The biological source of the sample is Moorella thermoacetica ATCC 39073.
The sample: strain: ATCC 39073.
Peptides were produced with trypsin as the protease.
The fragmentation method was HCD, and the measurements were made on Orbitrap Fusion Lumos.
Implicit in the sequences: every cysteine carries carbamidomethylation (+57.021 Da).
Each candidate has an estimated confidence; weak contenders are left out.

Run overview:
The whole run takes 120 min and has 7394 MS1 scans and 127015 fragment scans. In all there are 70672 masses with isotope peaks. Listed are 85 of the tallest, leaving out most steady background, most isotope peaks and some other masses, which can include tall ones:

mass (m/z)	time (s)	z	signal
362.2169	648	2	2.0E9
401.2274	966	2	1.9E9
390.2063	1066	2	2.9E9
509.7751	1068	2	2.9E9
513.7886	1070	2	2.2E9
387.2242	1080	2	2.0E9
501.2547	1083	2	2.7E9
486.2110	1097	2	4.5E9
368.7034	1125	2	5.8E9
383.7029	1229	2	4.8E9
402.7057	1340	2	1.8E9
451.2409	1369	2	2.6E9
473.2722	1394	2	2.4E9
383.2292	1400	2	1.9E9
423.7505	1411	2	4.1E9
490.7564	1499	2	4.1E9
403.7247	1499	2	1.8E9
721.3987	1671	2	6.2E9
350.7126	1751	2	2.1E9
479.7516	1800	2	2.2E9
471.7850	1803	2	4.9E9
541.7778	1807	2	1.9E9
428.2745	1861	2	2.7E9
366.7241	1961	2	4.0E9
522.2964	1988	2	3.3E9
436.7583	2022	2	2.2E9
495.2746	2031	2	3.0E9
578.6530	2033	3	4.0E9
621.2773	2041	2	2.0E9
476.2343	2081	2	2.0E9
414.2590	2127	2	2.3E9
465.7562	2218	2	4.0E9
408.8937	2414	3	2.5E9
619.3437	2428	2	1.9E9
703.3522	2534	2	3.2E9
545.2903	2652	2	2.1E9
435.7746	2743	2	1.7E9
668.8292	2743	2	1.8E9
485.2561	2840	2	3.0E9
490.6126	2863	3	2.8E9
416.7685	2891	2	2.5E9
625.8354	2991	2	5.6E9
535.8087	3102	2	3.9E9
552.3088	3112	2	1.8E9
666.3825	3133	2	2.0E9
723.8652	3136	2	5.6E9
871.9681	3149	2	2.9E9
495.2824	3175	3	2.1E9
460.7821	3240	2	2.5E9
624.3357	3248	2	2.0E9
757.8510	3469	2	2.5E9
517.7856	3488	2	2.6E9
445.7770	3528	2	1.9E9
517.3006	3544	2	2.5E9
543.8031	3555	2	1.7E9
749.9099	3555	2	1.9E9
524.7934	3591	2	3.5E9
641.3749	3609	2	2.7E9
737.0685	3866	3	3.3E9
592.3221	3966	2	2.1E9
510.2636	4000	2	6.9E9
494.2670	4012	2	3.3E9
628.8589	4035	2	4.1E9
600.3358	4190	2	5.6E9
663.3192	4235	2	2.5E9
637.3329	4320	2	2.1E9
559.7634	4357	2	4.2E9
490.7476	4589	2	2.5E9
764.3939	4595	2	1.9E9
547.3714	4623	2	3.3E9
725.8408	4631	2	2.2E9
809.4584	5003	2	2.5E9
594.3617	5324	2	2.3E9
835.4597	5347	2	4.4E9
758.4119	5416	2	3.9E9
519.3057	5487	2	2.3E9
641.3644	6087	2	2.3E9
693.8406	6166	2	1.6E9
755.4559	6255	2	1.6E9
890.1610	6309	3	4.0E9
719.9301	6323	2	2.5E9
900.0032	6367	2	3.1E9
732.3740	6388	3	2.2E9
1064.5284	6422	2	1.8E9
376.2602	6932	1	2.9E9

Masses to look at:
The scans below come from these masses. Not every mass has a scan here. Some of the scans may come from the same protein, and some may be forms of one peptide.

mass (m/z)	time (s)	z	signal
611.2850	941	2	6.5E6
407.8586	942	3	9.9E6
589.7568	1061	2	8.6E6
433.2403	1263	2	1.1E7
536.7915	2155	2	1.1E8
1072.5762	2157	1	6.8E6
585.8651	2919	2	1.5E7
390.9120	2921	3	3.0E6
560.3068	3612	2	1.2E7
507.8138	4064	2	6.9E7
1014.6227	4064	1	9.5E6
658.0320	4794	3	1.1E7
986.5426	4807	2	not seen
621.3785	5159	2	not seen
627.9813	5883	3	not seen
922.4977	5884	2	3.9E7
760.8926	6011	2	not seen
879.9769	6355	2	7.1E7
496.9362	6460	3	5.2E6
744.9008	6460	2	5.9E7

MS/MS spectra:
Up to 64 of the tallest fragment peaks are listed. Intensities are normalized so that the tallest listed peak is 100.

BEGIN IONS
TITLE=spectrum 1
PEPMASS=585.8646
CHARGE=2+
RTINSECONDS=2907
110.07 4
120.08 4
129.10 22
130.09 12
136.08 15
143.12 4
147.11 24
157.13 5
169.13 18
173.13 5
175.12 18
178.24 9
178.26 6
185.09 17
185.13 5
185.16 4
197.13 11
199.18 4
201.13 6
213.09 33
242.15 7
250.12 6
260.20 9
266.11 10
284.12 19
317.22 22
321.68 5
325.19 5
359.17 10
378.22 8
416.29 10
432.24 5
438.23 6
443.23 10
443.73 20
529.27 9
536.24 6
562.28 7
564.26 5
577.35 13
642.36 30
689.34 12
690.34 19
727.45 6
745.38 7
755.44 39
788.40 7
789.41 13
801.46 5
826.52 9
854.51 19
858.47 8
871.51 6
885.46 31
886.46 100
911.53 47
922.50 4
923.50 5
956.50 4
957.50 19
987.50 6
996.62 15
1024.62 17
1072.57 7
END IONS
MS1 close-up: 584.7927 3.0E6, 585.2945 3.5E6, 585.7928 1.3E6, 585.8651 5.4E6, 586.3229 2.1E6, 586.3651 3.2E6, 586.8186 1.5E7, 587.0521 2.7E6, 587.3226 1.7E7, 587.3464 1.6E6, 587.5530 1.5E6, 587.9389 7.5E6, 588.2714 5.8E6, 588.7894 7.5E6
Assigned peaks: 911.53 b9; 755.44 b7; 642.36 b6; 147.11 y1; 317.22 y3; 129.10 y1-H2O; 854.51 b8; 1024.62 b10; 996.62 a10; 577.35 precursor-NH3++; 130.09 y1-NH3; 359.17 b3; 416.29 y4; 826.52 a8; 529.27 b5; 260.20 y2; 378.22 b7++; 727.45 a7; 321.68 b6++
Call: RSDAVLLVGLK
Confidence in the match: 99%
Source protein: DUF2148 domain-containing protein (Moth_1023, Q2RJQ2)
Another precursor seems to contribute: DPAPVQEWAR (2+), giving 175.12 y1; 213.09 b2; 284.12 b3; 432.24 y3; 689.34 y5; 788.40 y6; 885.46 y7

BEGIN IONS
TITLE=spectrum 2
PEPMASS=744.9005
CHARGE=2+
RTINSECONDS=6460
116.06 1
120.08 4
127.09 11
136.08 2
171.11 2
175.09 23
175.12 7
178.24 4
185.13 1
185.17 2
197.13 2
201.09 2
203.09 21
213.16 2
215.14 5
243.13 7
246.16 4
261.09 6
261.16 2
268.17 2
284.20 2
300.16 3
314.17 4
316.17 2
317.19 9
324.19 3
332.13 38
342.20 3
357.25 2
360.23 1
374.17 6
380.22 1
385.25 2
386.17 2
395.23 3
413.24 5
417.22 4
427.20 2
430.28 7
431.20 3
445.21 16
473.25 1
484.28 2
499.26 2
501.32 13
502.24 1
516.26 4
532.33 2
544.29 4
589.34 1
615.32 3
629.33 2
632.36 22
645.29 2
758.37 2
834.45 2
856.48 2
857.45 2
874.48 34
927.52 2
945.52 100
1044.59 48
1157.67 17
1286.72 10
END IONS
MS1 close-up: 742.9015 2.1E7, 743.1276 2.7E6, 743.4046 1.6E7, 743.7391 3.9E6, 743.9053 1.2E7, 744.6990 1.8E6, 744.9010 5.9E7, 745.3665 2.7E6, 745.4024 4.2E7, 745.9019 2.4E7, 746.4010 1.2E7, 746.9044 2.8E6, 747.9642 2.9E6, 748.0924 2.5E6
Assigned peaks: 945.52 y9; 1044.59 y10; 332.13 b3; 874.48 y8; 175.09 a2; 632.36 y6; 203.09 b2; 1157.67 y11; 445.21 b4; 501.32 y5; 1286.72 y12; 317.19 y3; 430.28 y4; 175.12 y1; 243.13 int. EL; 374.17 int. MEL; 261.09 int. ME; 413.24 int. ELVA; 215.14 int. EL-CO; 417.22 a4; 544.29 b5; 246.16 y2; 314.17 int. AEL; 615.32 b6; 324.19 int. ELV-H2O; 342.20 int. ELV; 201.09 int. AE; 857.45 b8; 185.17 int. LV-CO; 316.17 int. LMA; 213.16 int. LV; 171.11 int. VA; 427.20 b4-H2O; 856.48 y8-H2O; 284.20 int. LVA; 185.13 int. AI; 473.25 int. MELV
Call: AMELVAELMAIAAR
Confidence in the match: 99%
Source protein: DUF2148 domain-containing protein (Moth_1023, Q2RJQ2)

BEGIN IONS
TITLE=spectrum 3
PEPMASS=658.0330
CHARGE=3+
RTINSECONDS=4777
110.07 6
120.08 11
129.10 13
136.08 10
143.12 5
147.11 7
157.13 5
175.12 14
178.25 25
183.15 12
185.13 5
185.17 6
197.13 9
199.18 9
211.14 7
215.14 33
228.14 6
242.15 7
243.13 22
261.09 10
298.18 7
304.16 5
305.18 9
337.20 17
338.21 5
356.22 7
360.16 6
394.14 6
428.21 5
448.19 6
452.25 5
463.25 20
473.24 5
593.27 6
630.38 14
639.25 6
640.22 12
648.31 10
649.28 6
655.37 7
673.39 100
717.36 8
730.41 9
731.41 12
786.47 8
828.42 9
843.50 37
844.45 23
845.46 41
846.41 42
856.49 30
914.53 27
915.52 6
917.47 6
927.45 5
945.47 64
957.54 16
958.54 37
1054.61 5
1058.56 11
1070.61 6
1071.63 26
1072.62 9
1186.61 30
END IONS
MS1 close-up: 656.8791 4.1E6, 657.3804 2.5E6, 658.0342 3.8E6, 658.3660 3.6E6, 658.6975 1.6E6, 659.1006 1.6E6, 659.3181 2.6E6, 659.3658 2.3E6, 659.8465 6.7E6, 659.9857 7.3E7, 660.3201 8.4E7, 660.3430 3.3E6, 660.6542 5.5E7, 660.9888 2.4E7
Assigned peaks: 673.39 y7; 945.47 b9; 846.41 b8; 843.50 y9; 1186.61 b12; 914.53 y10; 463.25 y5; 337.20 y7++; 129.10 y1-H2O; 183.15 int. IP-CO; 1058.56 b10; 305.18 y3; 786.47 y8; 717.36 b7; 147.11 y1; 211.14 int. IP; 655.37 y7-H2O; 298.18 int. PIS; 242.15 int. IAG; 917.47 a9; 360.16 int. LMD; 473.24 b9++; 185.13 int. IA; 157.13 int. IA-CO
Call: KTGLMDAEVIAGIPISATGK
Confidence in the match: 99%
Source protein: DUF2148 domain-containing protein (Moth_1023, Q2RJQ2)
Another precursor seems to contribute: EIILNAELIER (2+), giving 175.12 y1; 243.13 b2; 304.16 y2; 356.22 b3; 730.41 y6; 844.45 y7; 957.54 y8

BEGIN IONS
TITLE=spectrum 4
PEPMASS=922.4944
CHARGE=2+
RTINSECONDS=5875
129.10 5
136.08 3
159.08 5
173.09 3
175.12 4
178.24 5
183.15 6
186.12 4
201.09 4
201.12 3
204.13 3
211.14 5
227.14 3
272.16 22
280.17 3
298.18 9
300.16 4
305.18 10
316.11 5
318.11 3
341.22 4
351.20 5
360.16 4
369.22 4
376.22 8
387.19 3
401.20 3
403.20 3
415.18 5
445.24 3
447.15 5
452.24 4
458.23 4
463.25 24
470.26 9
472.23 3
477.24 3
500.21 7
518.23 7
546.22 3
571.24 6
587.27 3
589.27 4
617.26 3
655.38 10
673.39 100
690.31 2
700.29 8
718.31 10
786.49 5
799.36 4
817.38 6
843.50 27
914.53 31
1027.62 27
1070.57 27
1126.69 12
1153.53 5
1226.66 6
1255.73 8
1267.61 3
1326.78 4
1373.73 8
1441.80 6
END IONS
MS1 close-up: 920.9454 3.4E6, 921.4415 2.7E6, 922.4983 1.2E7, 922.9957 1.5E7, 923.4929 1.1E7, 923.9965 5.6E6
Compared with scan 3, this peptide measures about 128.10 Da lighter. The peaks in common include scan 3's y3, y5, y7, y9 and y10. Shifted by that mass: scan 3's b7 to 589.27 (b6 here), b8 to 718.31 (b7 here), b9 to 817.38 (b8 here).
Assigned peaks: 673.39 y7; 914.53 y10; 1027.62 y11; 843.50 y9; 463.25 y5; 272.16 b3; 1126.69 y12; 718.31 b7; 305.18 y3; 655.38 y7-H2O; 298.18 int. PIS; 470.26 int. PISAT; 376.22 y4; 1255.73 y13; 700.29 b7-H2O; 518.23 b5; 500.21 b5-H2O; 817.38 b8; 183.15 int. IP-CO; 1441.80 y15; 415.18 int. DAEV; 447.15 int. MDAE; 211.14 int. IP; 316.11 int. DAE; 129.10 y1-H2O; 159.08 b2; 186.12 y2-H2O; 369.22 int. PISA; 300.16 int. AEV; 589.27 b6; 201.09 int. AE; 360.16 int. LMD; 341.22 int. VIAG; 799.36 b8-H2O; 445.24 y5-H2O; 403.20 b4; 204.13 y2; 318.11 int. MDA; 173.09 int. AT; 201.12 int. IS; 280.17 int. PIS-H2O; 690.31 a7
Call: TGLMDAEVIAGIPISATGK
Confidence in the match: 99%
Source protein: DUF2148 domain-containing protein (Moth_1023, Q2RJQ2)

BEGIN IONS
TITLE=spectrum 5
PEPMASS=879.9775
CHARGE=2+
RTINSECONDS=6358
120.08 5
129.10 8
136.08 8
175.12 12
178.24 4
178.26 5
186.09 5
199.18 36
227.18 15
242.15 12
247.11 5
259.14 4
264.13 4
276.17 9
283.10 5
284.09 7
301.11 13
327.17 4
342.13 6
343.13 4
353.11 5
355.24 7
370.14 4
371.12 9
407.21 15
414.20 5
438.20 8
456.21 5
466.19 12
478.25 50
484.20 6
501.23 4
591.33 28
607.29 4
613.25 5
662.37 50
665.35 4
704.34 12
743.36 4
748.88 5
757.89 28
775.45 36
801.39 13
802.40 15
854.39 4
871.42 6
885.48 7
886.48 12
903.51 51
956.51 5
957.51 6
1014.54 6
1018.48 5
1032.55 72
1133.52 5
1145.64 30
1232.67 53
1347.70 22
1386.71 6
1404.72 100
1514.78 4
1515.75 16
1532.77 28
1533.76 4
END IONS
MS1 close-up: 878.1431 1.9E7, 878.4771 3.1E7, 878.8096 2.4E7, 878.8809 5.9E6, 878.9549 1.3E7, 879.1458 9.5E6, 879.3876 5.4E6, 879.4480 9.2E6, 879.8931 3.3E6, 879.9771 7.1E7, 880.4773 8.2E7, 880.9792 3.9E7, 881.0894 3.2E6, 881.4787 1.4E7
Assigned peaks: 1404.72 y13; 1032.55 y9; 1232.67 y11; 903.51 y8; 478.25 y4; 662.37 y6; 775.45 y7; 199.18 a2; 1145.64 y10; 591.33 y5; 757.89 y14-H2O++; 1532.77 y14; 1347.70 y12; 1515.75 y14-NH3; 227.18 b2; 407.21 y3; 301.11 int. QGD; 175.12 y1; 886.48 y8-NH3; 242.15 int. LQ; 276.17 y2; 355.24 b3; 1014.54 y9-H2O; 1386.71 y13-H2O; 414.20 int. LQGD; 186.09 int. QG; 665.35 y12-H2O++; 259.14 y2-NH3
Call: ILQGDSLEQLAIAMTR
Confidence in the match: 99%
Source protein: DUF2148 domain-containing protein (Moth_1023, Q2RJQ2)

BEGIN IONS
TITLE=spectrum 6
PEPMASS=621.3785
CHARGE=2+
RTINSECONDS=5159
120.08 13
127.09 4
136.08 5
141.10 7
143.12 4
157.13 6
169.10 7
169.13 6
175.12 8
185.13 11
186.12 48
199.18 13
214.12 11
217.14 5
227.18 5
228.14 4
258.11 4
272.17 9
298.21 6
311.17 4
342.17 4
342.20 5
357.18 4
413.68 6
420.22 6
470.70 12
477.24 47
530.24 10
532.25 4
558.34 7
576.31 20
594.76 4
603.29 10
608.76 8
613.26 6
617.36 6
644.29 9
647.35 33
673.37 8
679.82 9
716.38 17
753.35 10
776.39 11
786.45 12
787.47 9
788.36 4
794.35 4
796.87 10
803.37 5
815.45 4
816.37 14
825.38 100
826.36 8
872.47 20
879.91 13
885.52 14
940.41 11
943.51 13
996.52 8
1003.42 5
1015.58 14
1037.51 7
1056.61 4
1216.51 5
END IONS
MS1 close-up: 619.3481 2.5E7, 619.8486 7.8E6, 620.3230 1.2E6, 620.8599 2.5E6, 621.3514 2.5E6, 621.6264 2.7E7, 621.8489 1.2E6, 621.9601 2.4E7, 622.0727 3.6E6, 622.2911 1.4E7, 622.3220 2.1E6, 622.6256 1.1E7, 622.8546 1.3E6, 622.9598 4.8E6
Assigned peaks: 1015.58 y11; 199.18 a2; 787.47 y9; 617.36 y7; 227.18 b2; 342.20 b3
Call: LIDLGIALGSAAK
Confidence in the match: 90%
Source protein: DUF2148 domain-containing protein (Moth_1023, Q2RJQ2)
Another precursor seems to contribute: LALAGVLAMEPR (2+), giving 175.12 y1; 185.13 b2; 272.17 y2; 298.21 b3; 532.25 y4; 603.29 y5; 716.38 y6; 815.45 y7; 872.47 y8; 943.51 y9

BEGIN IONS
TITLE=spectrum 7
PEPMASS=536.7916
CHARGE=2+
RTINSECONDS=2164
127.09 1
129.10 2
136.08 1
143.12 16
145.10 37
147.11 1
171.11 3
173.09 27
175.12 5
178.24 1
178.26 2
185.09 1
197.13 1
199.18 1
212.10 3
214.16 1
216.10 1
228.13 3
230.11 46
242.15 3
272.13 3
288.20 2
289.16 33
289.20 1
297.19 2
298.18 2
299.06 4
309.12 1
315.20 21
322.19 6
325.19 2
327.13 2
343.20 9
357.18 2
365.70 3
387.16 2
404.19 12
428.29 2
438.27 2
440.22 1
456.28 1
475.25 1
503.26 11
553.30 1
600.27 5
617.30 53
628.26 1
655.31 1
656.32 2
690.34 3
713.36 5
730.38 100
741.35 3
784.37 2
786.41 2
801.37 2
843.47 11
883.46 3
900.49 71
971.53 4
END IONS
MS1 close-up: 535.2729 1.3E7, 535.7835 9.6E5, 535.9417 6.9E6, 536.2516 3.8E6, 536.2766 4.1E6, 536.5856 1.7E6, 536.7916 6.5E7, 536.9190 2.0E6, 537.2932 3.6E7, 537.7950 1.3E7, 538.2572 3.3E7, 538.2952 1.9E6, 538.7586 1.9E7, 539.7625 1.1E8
Assigned peaks: 730.38 y6; 900.49 y8; 617.30 y5; 230.11 b3; 145.10 a2; 289.16 y2; 173.09 b2; 315.20 a4; 143.12 int. GI-CO; 404.19 y3; 503.26 y4; 843.47 y7; 343.20 b4; 175.12 y1; 713.36 y6-NH3; 600.27 y5-NH3; 971.53 y9; 228.13 int. LN; 272.13 y2-NH3; 365.70 y6++; 242.15 int. AGI; 883.46 y8-NH3; 171.11 int. GI; 212.10 b3-H2O; 387.16 y3-NH3; 325.19 b4-H2O; 438.27 b5-H2O; 428.29 a5; 357.18 y6-NH3++; 456.28 b5; 553.30 b6-NH3
Call: TAGILNVDNR
Confidence in the match: 99%
Source protein: DUF2148 domain-containing protein (Moth_1023, Q2RJQ2)

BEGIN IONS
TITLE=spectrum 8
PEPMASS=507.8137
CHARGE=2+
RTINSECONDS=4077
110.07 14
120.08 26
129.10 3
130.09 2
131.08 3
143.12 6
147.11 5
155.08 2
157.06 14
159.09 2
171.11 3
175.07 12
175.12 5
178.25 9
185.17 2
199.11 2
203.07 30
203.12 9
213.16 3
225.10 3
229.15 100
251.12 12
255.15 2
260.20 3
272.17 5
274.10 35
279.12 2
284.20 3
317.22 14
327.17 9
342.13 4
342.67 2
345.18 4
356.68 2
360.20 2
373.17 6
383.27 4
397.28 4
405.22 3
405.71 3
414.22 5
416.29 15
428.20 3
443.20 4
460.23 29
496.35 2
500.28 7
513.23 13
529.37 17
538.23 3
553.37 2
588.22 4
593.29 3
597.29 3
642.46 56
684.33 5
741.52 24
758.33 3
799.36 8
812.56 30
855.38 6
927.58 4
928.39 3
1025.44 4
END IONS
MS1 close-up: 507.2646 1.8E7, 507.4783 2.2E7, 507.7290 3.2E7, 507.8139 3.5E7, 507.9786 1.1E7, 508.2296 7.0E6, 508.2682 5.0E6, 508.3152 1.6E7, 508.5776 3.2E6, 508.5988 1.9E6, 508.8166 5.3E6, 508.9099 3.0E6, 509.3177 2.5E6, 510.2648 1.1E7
Compared with scan 1, this peptide measures about 156.10 Da lighter. Shared peaks include that scan's y1, y2, y3 and y4. Moved by the same mass: scan 1's b3 to 203.07 (b2 here), b5 to 373.17 (b4 here).
Assigned peaks: 642.46 y6; 274.10 b3; 203.07 b2; 812.56 y8; 741.52 y7; 529.37 y5; 416.29 y4; 317.22 y3; 175.07 a2; 373.17 b4; 143.12 int. AV-CO; 147.11 y1; 397.28 int. AVLL; 927.58 y9; 345.18 a4; 383.27 int. LLVG; 284.20 int. AVL; 129.10 y1-H2O; 260.20 y2; 213.16 int. VL; 171.11 int. AV; 130.09 y1-NH3; 185.17 int. VL-CO
Call: SDAVLLVGLK
Confidence in the match: 99%
Source protein: DUF2148 domain-containing protein (Moth_1023, Q2RJQ2)
Another precursor seems to contribute: FPGLHGMFDPEDSHPGMR (4+), giving 175.12 y1; 460.23 y4; 597.29 y5; 684.33 y6; 799.36 y7; 928.39 y8; 1025.44 y9

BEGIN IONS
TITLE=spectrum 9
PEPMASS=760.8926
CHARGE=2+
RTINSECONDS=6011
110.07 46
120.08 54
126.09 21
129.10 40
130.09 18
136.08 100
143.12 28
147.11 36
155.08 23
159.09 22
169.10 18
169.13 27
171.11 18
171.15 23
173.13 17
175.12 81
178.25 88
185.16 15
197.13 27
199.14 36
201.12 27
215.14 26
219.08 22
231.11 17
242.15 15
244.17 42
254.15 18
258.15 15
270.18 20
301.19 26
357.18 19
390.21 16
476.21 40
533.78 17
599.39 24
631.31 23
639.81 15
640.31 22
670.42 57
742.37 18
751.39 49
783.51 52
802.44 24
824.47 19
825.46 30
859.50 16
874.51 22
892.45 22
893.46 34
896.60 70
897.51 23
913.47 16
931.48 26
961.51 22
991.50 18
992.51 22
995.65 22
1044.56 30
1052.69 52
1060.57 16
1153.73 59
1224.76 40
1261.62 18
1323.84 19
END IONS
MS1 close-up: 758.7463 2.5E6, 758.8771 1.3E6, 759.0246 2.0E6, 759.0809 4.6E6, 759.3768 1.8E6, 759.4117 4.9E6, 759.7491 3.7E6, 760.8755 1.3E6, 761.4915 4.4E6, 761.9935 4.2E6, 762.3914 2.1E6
Assigned peaks: 175.12 y1; 155.08 b2-CH4SO; 897.51 y9-CH4SO; 631.31 b6; 961.51 y9; 219.08 b2; 1060.57 y10
Call: AM[+15.9949]ELVAELM[+15.9949]AIAAR
Confidence in the match: 90%
Source protein: DUF2148 domain-containing protein (Moth_1023, Q2RJQ2)
Another precursor seems to contribute: VVVATGVLIAPLLTR (2+), giving 199.14 b2; 599.39 y5; 670.42 y6; 783.51 y7; 995.65 y9; 1224.76 y12

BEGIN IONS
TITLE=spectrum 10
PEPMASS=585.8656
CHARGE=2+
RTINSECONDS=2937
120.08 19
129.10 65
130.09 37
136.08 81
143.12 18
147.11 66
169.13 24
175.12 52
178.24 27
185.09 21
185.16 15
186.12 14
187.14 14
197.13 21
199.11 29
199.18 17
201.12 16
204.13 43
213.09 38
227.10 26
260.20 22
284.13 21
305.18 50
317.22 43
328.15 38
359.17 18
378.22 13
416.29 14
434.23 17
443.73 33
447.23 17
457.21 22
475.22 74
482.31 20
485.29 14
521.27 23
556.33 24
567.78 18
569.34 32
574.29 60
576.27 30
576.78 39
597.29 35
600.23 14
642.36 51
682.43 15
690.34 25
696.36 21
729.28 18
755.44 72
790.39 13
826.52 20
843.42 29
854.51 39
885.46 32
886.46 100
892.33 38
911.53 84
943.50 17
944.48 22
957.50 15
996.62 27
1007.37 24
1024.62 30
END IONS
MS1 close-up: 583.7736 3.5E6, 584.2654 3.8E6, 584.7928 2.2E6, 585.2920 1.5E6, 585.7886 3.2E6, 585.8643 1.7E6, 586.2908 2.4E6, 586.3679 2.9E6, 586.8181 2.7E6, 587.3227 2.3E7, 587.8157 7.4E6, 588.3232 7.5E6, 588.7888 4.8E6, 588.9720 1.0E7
The same precursor as scan 1. Recurring here: that scan's b7++, b8, b9, b10, y1, y2, y3 and y4.
Assigned peaks: 911.53 b9; 755.44 b7; 147.11 y1; 129.10 y1-H2O; 642.36 b6; 317.22 y3; 854.51 b8; 130.09 y1-NH3; 1024.62 b10; 996.62 a10; 260.20 y2; 826.52 a8; 359.17 b3; 416.29 y4; 378.22 b7++
Call: RSDAVLLVGLK
Confidence in the match: 99%
Source protein: DUF2148 domain-containing protein (Moth_1023, Q2RJQ2)

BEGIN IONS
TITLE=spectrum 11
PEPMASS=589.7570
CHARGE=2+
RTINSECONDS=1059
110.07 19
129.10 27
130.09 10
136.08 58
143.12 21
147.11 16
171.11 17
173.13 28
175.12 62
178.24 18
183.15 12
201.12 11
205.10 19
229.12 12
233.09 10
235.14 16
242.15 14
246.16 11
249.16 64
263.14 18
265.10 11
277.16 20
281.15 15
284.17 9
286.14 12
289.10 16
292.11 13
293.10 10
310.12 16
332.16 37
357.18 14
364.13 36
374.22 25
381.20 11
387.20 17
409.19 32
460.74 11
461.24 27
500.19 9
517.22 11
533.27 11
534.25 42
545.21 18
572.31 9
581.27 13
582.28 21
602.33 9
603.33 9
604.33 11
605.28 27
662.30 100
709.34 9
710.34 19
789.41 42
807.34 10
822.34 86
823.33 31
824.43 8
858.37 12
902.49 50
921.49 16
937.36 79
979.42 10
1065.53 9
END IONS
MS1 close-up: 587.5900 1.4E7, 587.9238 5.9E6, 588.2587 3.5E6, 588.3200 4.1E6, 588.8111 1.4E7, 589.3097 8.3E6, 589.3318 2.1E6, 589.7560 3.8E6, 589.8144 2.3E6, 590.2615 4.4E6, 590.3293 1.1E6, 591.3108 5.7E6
Assigned peaks: 662.30 y7; 822.34 y8; 937.36 y9; 175.12 y1; 534.25 y5; 605.28 y6; 374.22 y4; 289.10 int. CGA; 242.15 b3; 357.18 b4; 286.14 int. GLD; 246.16 y2
Call: AGLDCGACGAAR
Confidence in the match: 99%
Source protein: DUF2148 domain-containing protein (Moth_1023, Q2RJQ2)

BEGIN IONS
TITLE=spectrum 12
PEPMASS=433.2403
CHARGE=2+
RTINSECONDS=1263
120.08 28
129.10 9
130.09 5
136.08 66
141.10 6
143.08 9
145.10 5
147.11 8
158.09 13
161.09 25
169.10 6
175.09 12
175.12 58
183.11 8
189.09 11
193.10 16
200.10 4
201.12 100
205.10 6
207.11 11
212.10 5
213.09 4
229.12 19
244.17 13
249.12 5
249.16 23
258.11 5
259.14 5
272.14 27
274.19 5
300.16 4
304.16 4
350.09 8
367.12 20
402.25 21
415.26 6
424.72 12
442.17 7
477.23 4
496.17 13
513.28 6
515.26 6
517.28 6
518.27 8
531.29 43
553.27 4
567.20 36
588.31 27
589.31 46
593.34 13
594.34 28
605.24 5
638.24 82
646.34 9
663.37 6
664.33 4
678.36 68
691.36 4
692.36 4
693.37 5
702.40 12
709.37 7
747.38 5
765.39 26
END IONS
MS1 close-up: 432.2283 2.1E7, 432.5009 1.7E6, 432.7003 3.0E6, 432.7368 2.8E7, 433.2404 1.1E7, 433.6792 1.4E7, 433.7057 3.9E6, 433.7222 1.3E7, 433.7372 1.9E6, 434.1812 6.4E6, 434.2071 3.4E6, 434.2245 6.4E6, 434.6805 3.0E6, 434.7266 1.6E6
Assigned peaks: none
Call: unknown

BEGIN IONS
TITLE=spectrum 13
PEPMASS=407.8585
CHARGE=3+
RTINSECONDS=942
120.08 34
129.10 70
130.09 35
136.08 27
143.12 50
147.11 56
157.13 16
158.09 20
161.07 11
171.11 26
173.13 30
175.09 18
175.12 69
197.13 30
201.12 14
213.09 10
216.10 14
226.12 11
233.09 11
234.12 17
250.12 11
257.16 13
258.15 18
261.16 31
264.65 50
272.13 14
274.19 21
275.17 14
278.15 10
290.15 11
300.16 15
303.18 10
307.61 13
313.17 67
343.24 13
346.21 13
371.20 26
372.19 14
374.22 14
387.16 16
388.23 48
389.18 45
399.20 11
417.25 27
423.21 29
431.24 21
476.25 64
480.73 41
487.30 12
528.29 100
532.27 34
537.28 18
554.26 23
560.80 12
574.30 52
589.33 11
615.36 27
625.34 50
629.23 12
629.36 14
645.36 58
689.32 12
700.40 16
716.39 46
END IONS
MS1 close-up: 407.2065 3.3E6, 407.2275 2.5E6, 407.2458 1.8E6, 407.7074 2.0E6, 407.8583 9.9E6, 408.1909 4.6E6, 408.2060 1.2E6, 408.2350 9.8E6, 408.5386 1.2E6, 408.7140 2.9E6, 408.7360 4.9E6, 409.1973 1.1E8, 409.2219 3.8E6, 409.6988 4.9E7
Assigned peaks: 175.12 y1; 574.30 y5; 388.23 y3; 480.73 y8++; 120.08 Imm-F; 423.21 y7++; 371.20 y3-NH3; 554.26 y9++; 274.19 y2; 158.09 y1-NH3; 234.12 a2; 387.16 int. DRD; 257.16 y2-NH3; 689.32 y6
Call: NFDRDGENVR
Confidence in the match: 99%
Source protein: DUF2148 domain-containing protein (Moth_1023, Q2RJQ2)
Another precursor seems to contribute: VALDAAQK (2+), giving 147.11 y1; 171.11 b2; 275.17 y2; 346.21 y3; 417.25 y4; 532.27 y5; 645.36 y6; 716.39 y7

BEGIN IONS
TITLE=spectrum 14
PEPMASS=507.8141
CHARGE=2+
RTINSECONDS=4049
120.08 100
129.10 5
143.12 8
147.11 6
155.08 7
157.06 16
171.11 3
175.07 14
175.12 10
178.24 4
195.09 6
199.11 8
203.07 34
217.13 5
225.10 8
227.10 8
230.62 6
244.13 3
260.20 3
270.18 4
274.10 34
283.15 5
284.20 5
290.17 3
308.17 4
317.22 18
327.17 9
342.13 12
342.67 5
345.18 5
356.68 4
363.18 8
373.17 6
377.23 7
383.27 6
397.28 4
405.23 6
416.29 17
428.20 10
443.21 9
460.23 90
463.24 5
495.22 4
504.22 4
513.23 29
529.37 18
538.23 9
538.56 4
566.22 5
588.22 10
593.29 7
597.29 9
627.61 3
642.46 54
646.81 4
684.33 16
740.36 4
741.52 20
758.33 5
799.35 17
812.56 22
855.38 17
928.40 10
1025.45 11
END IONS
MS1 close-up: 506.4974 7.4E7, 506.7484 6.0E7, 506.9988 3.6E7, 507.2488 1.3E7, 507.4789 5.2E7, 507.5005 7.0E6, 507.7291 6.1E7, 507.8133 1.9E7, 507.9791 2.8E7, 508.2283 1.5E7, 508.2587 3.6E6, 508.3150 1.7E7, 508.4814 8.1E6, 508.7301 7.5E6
The same precursor as scan 8 and at about the same time. The peaks in common include that scan's y1, y2, y3, y4, y5, y6, y7 and y8.
Assigned peaks: 642.46 y6; 203.07 b2; 274.10 b3; 812.56 y8; 741.52 y7; 529.37 y5; 317.22 y3; 416.29 y4; 175.07 a2; 147.11 y1; 383.27 int. LLVG; 373.17 b4; 284.20 int. AVL; 345.18 a4; 129.10 y1-H2O; 397.28 int. AVLL; 270.18 int. LVG; 260.20 y2
Call: SDAVLLVGLK
Confidence in the match: 99%
Source protein: DUF2148 domain-containing protein (Moth_1023, Q2RJQ2)
Another precursor seems to contribute: FPGLHGMFDPEDSHPGMR (4+), giving 175.12 y1; 363.18 y3; 460.23 y4; 597.29 y5; 684.33 y6; 740.36 b7; 799.35 y7; 928.40 y8; 1025.45 y9

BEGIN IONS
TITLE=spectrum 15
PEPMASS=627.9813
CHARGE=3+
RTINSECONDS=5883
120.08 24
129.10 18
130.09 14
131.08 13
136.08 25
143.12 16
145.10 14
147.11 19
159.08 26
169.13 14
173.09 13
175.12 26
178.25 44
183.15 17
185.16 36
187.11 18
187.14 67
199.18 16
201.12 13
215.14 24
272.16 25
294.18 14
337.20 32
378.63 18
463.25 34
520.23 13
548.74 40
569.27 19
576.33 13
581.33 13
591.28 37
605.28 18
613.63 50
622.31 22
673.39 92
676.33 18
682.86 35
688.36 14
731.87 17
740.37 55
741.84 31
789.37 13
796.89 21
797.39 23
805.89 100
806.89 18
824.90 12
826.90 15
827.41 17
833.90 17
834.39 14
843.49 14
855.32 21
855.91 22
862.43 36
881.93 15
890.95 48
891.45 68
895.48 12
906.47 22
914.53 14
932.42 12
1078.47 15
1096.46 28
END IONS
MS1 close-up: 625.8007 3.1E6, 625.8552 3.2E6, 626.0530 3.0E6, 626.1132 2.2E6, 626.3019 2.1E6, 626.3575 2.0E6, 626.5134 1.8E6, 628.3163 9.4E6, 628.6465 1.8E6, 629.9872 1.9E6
Against scan 4, the neutral mass is about 37.95 Da heavier. The peaks in common include that scan's b2, b3, y5, y7, y9 and y10. Moved by the same mass: that scan's b8 to 855.32.
Assigned peaks: 805.89 y16++; 673.39 y7; 891.45 y18++ isotope; 740.37 y15++; 890.95 y18++; 862.43 y17++; 682.86 y14++; 463.25 y5; 337.20 y7++; 1096.46 b11; 159.08 b2; 272.16 b3; 797.39 y16-NH3++; 622.31 precursor-NH3+++; 796.89 y16-H2O++; 855.32 b8; 147.11 y1; 187.11 y2-NH3; 129.10 y1-H2O; 731.87 y15-NH3++; 1078.47 b11-H2O; 881.93 y18-H2O++; 843.49 y9; 145.10 int. AT-CO; 130.09 y1-NH3; 914.53 y10; 201.12 int. IS; 131.08 a2; 576.33 y6; 173.09 int. AT
Call: TGLMDAEVIAGIPISATGK with a calcium ion in place of two protons (+37.947 Da) (unlocalised)
Confidence in the match: 90%
Source protein: DUF2148 domain-containing protein (Moth_1023, Q2RJQ2)

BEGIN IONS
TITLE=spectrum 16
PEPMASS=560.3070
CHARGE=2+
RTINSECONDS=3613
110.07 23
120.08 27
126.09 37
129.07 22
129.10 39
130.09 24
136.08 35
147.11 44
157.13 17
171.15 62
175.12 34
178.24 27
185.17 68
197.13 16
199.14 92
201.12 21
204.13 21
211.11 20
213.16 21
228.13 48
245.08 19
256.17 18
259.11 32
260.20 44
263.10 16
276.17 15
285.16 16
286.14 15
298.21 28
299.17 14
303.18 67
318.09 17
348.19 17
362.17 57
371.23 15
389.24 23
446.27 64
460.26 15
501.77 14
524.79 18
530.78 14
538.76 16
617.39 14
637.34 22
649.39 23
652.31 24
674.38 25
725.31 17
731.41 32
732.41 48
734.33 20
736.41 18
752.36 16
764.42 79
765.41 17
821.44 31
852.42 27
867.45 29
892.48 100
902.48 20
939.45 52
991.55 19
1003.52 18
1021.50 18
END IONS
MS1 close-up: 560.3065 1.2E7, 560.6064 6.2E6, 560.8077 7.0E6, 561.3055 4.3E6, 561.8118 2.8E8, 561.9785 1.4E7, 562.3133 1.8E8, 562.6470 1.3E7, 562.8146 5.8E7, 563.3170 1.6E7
Assigned peaks: 764.42 y6; 260.20 y2; 147.11 y1; 129.10 y1-H2O; 126.09 Imm-K(ac)-NH3; 120.08 Imm-F; 130.09 y1-NH3; 389.24 y3; 649.39 y5; 129.07 b2; 991.55 y8; 524.79 y9++; 371.23 y3-H2O
Call: AGGK[+42.0106]DFIELK
Confidence in the match: 90%
Source protein: DUF2148 domain-containing protein (Moth_1023, Q2RJQ2)

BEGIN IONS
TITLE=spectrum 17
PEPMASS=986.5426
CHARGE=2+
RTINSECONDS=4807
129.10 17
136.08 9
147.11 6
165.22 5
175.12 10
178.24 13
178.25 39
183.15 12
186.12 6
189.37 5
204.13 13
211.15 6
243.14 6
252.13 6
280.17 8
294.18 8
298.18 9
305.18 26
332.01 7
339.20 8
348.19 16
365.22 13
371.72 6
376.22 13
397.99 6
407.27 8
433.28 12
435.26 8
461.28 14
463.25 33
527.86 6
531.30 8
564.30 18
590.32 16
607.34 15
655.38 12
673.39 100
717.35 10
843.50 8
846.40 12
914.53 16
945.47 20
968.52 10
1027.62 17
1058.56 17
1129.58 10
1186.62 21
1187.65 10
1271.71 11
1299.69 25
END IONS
Same neutral mass as scan 3, in a different charge state and at about the same time. Recurring here: that scan's b10, b12, y1, y3, y5, y7, y9 and y10.
Assigned peaks: 673.39 y7; 463.25 y5; 305.18 y3; 1299.69 b13; 1186.62 b12; 945.47 b9; 1058.56 b10; 129.10 y1-H2O; 1027.62 y11; 914.53 y10; 204.13 y2; 376.22 y4; 183.15 int. IP-CO; 846.40 b8; 655.38 y7-H2O; 1271.71 a13; 717.35 b7; 1129.58 b11; 298.18 int. PIS; 843.50 y9; 339.20 int. AGIP; 531.30 b5; 211.15 int. IP; 186.12 y2-H2O; 147.11 y1
Call: KTGLMDAEVIAGIPISATGK
Confidence in the match: 99%
Source protein: DUF2148 domain-containing protein (Moth_1023, Q2RJQ2)

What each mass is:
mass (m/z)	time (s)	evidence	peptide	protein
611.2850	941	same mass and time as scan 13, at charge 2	NFDRDGENVR	DUF2148 domain-containing protein (Q2RJQ2)
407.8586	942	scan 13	NFDRDGENVR	DUF2148 domain-containing protein (Q2RJQ2)
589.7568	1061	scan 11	AGLDCGACGAAR	DUF2148 domain-containing protein (Q2RJQ2)
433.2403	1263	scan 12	not assigned	-
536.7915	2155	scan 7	TAGILNVDNR	DUF2148 domain-containing protein (Q2RJQ2)
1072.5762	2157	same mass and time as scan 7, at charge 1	TAGILNVDNR	DUF2148 domain-containing protein (Q2RJQ2)
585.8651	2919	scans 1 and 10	RSDAVLLVGLK	DUF2148 domain-containing protein (Q2RJQ2)
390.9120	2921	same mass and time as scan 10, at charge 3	RSDAVLLVGLK	DUF2148 domain-containing protein (Q2RJQ2)
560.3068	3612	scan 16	AGGK[+42.0106]DFIELK	DUF2148 domain-containing protein (Q2RJQ2)
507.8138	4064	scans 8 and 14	SDAVLLVGLK	DUF2148 domain-containing protein (Q2RJQ2)
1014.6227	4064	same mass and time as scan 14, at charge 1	SDAVLLVGLK	DUF2148 domain-containing protein (Q2RJQ2)
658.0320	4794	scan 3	KTGLMDAEVIAGIPISATGK	DUF2148 domain-containing protein (Q2RJQ2)
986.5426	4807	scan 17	KTGLMDAEVIAGIPISATGK	DUF2148 domain-containing protein (Q2RJQ2)
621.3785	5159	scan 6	LIDLGIALGSAAK	DUF2148 domain-containing protein (Q2RJQ2)
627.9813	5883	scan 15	TGLMDAEVIAGIPISATGK and a calcium ion in place of two protons (+37.947 Da), position not fixed by the fragments	DUF2148 domain-containing protein (Q2RJQ2)
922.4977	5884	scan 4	TGLMDAEVIAGIPISATGK	DUF2148 domain-containing protein (Q2RJQ2)
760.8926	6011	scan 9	AM[+15.9949]ELVAELM[+15.9949]AIAAR	DUF2148 domain-containing protein (Q2RJQ2)
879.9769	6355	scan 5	ILQGDSLEQLAIAMTR	DUF2148 domain-containing protein (Q2RJQ2)
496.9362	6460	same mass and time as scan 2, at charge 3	AMELVAELMAIAAR	DUF2148 domain-containing protein (Q2RJQ2)
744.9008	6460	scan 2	AMELVAELMAIAAR	DUF2148 domain-containing protein (Q2RJQ2)

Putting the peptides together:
- Scans 1, 2, 3, 4, 5, 6, 7, 8, 9, 10, 11, 13, 14, 15, 16 and 17: 11 peptides of DUF2148 domain-containing protein (Moth_1023, Q2RJQ2). These scans cover residues 6-19, 24-49, 58-78, 83-94, 116-138 and 149-168 of its 174 residues.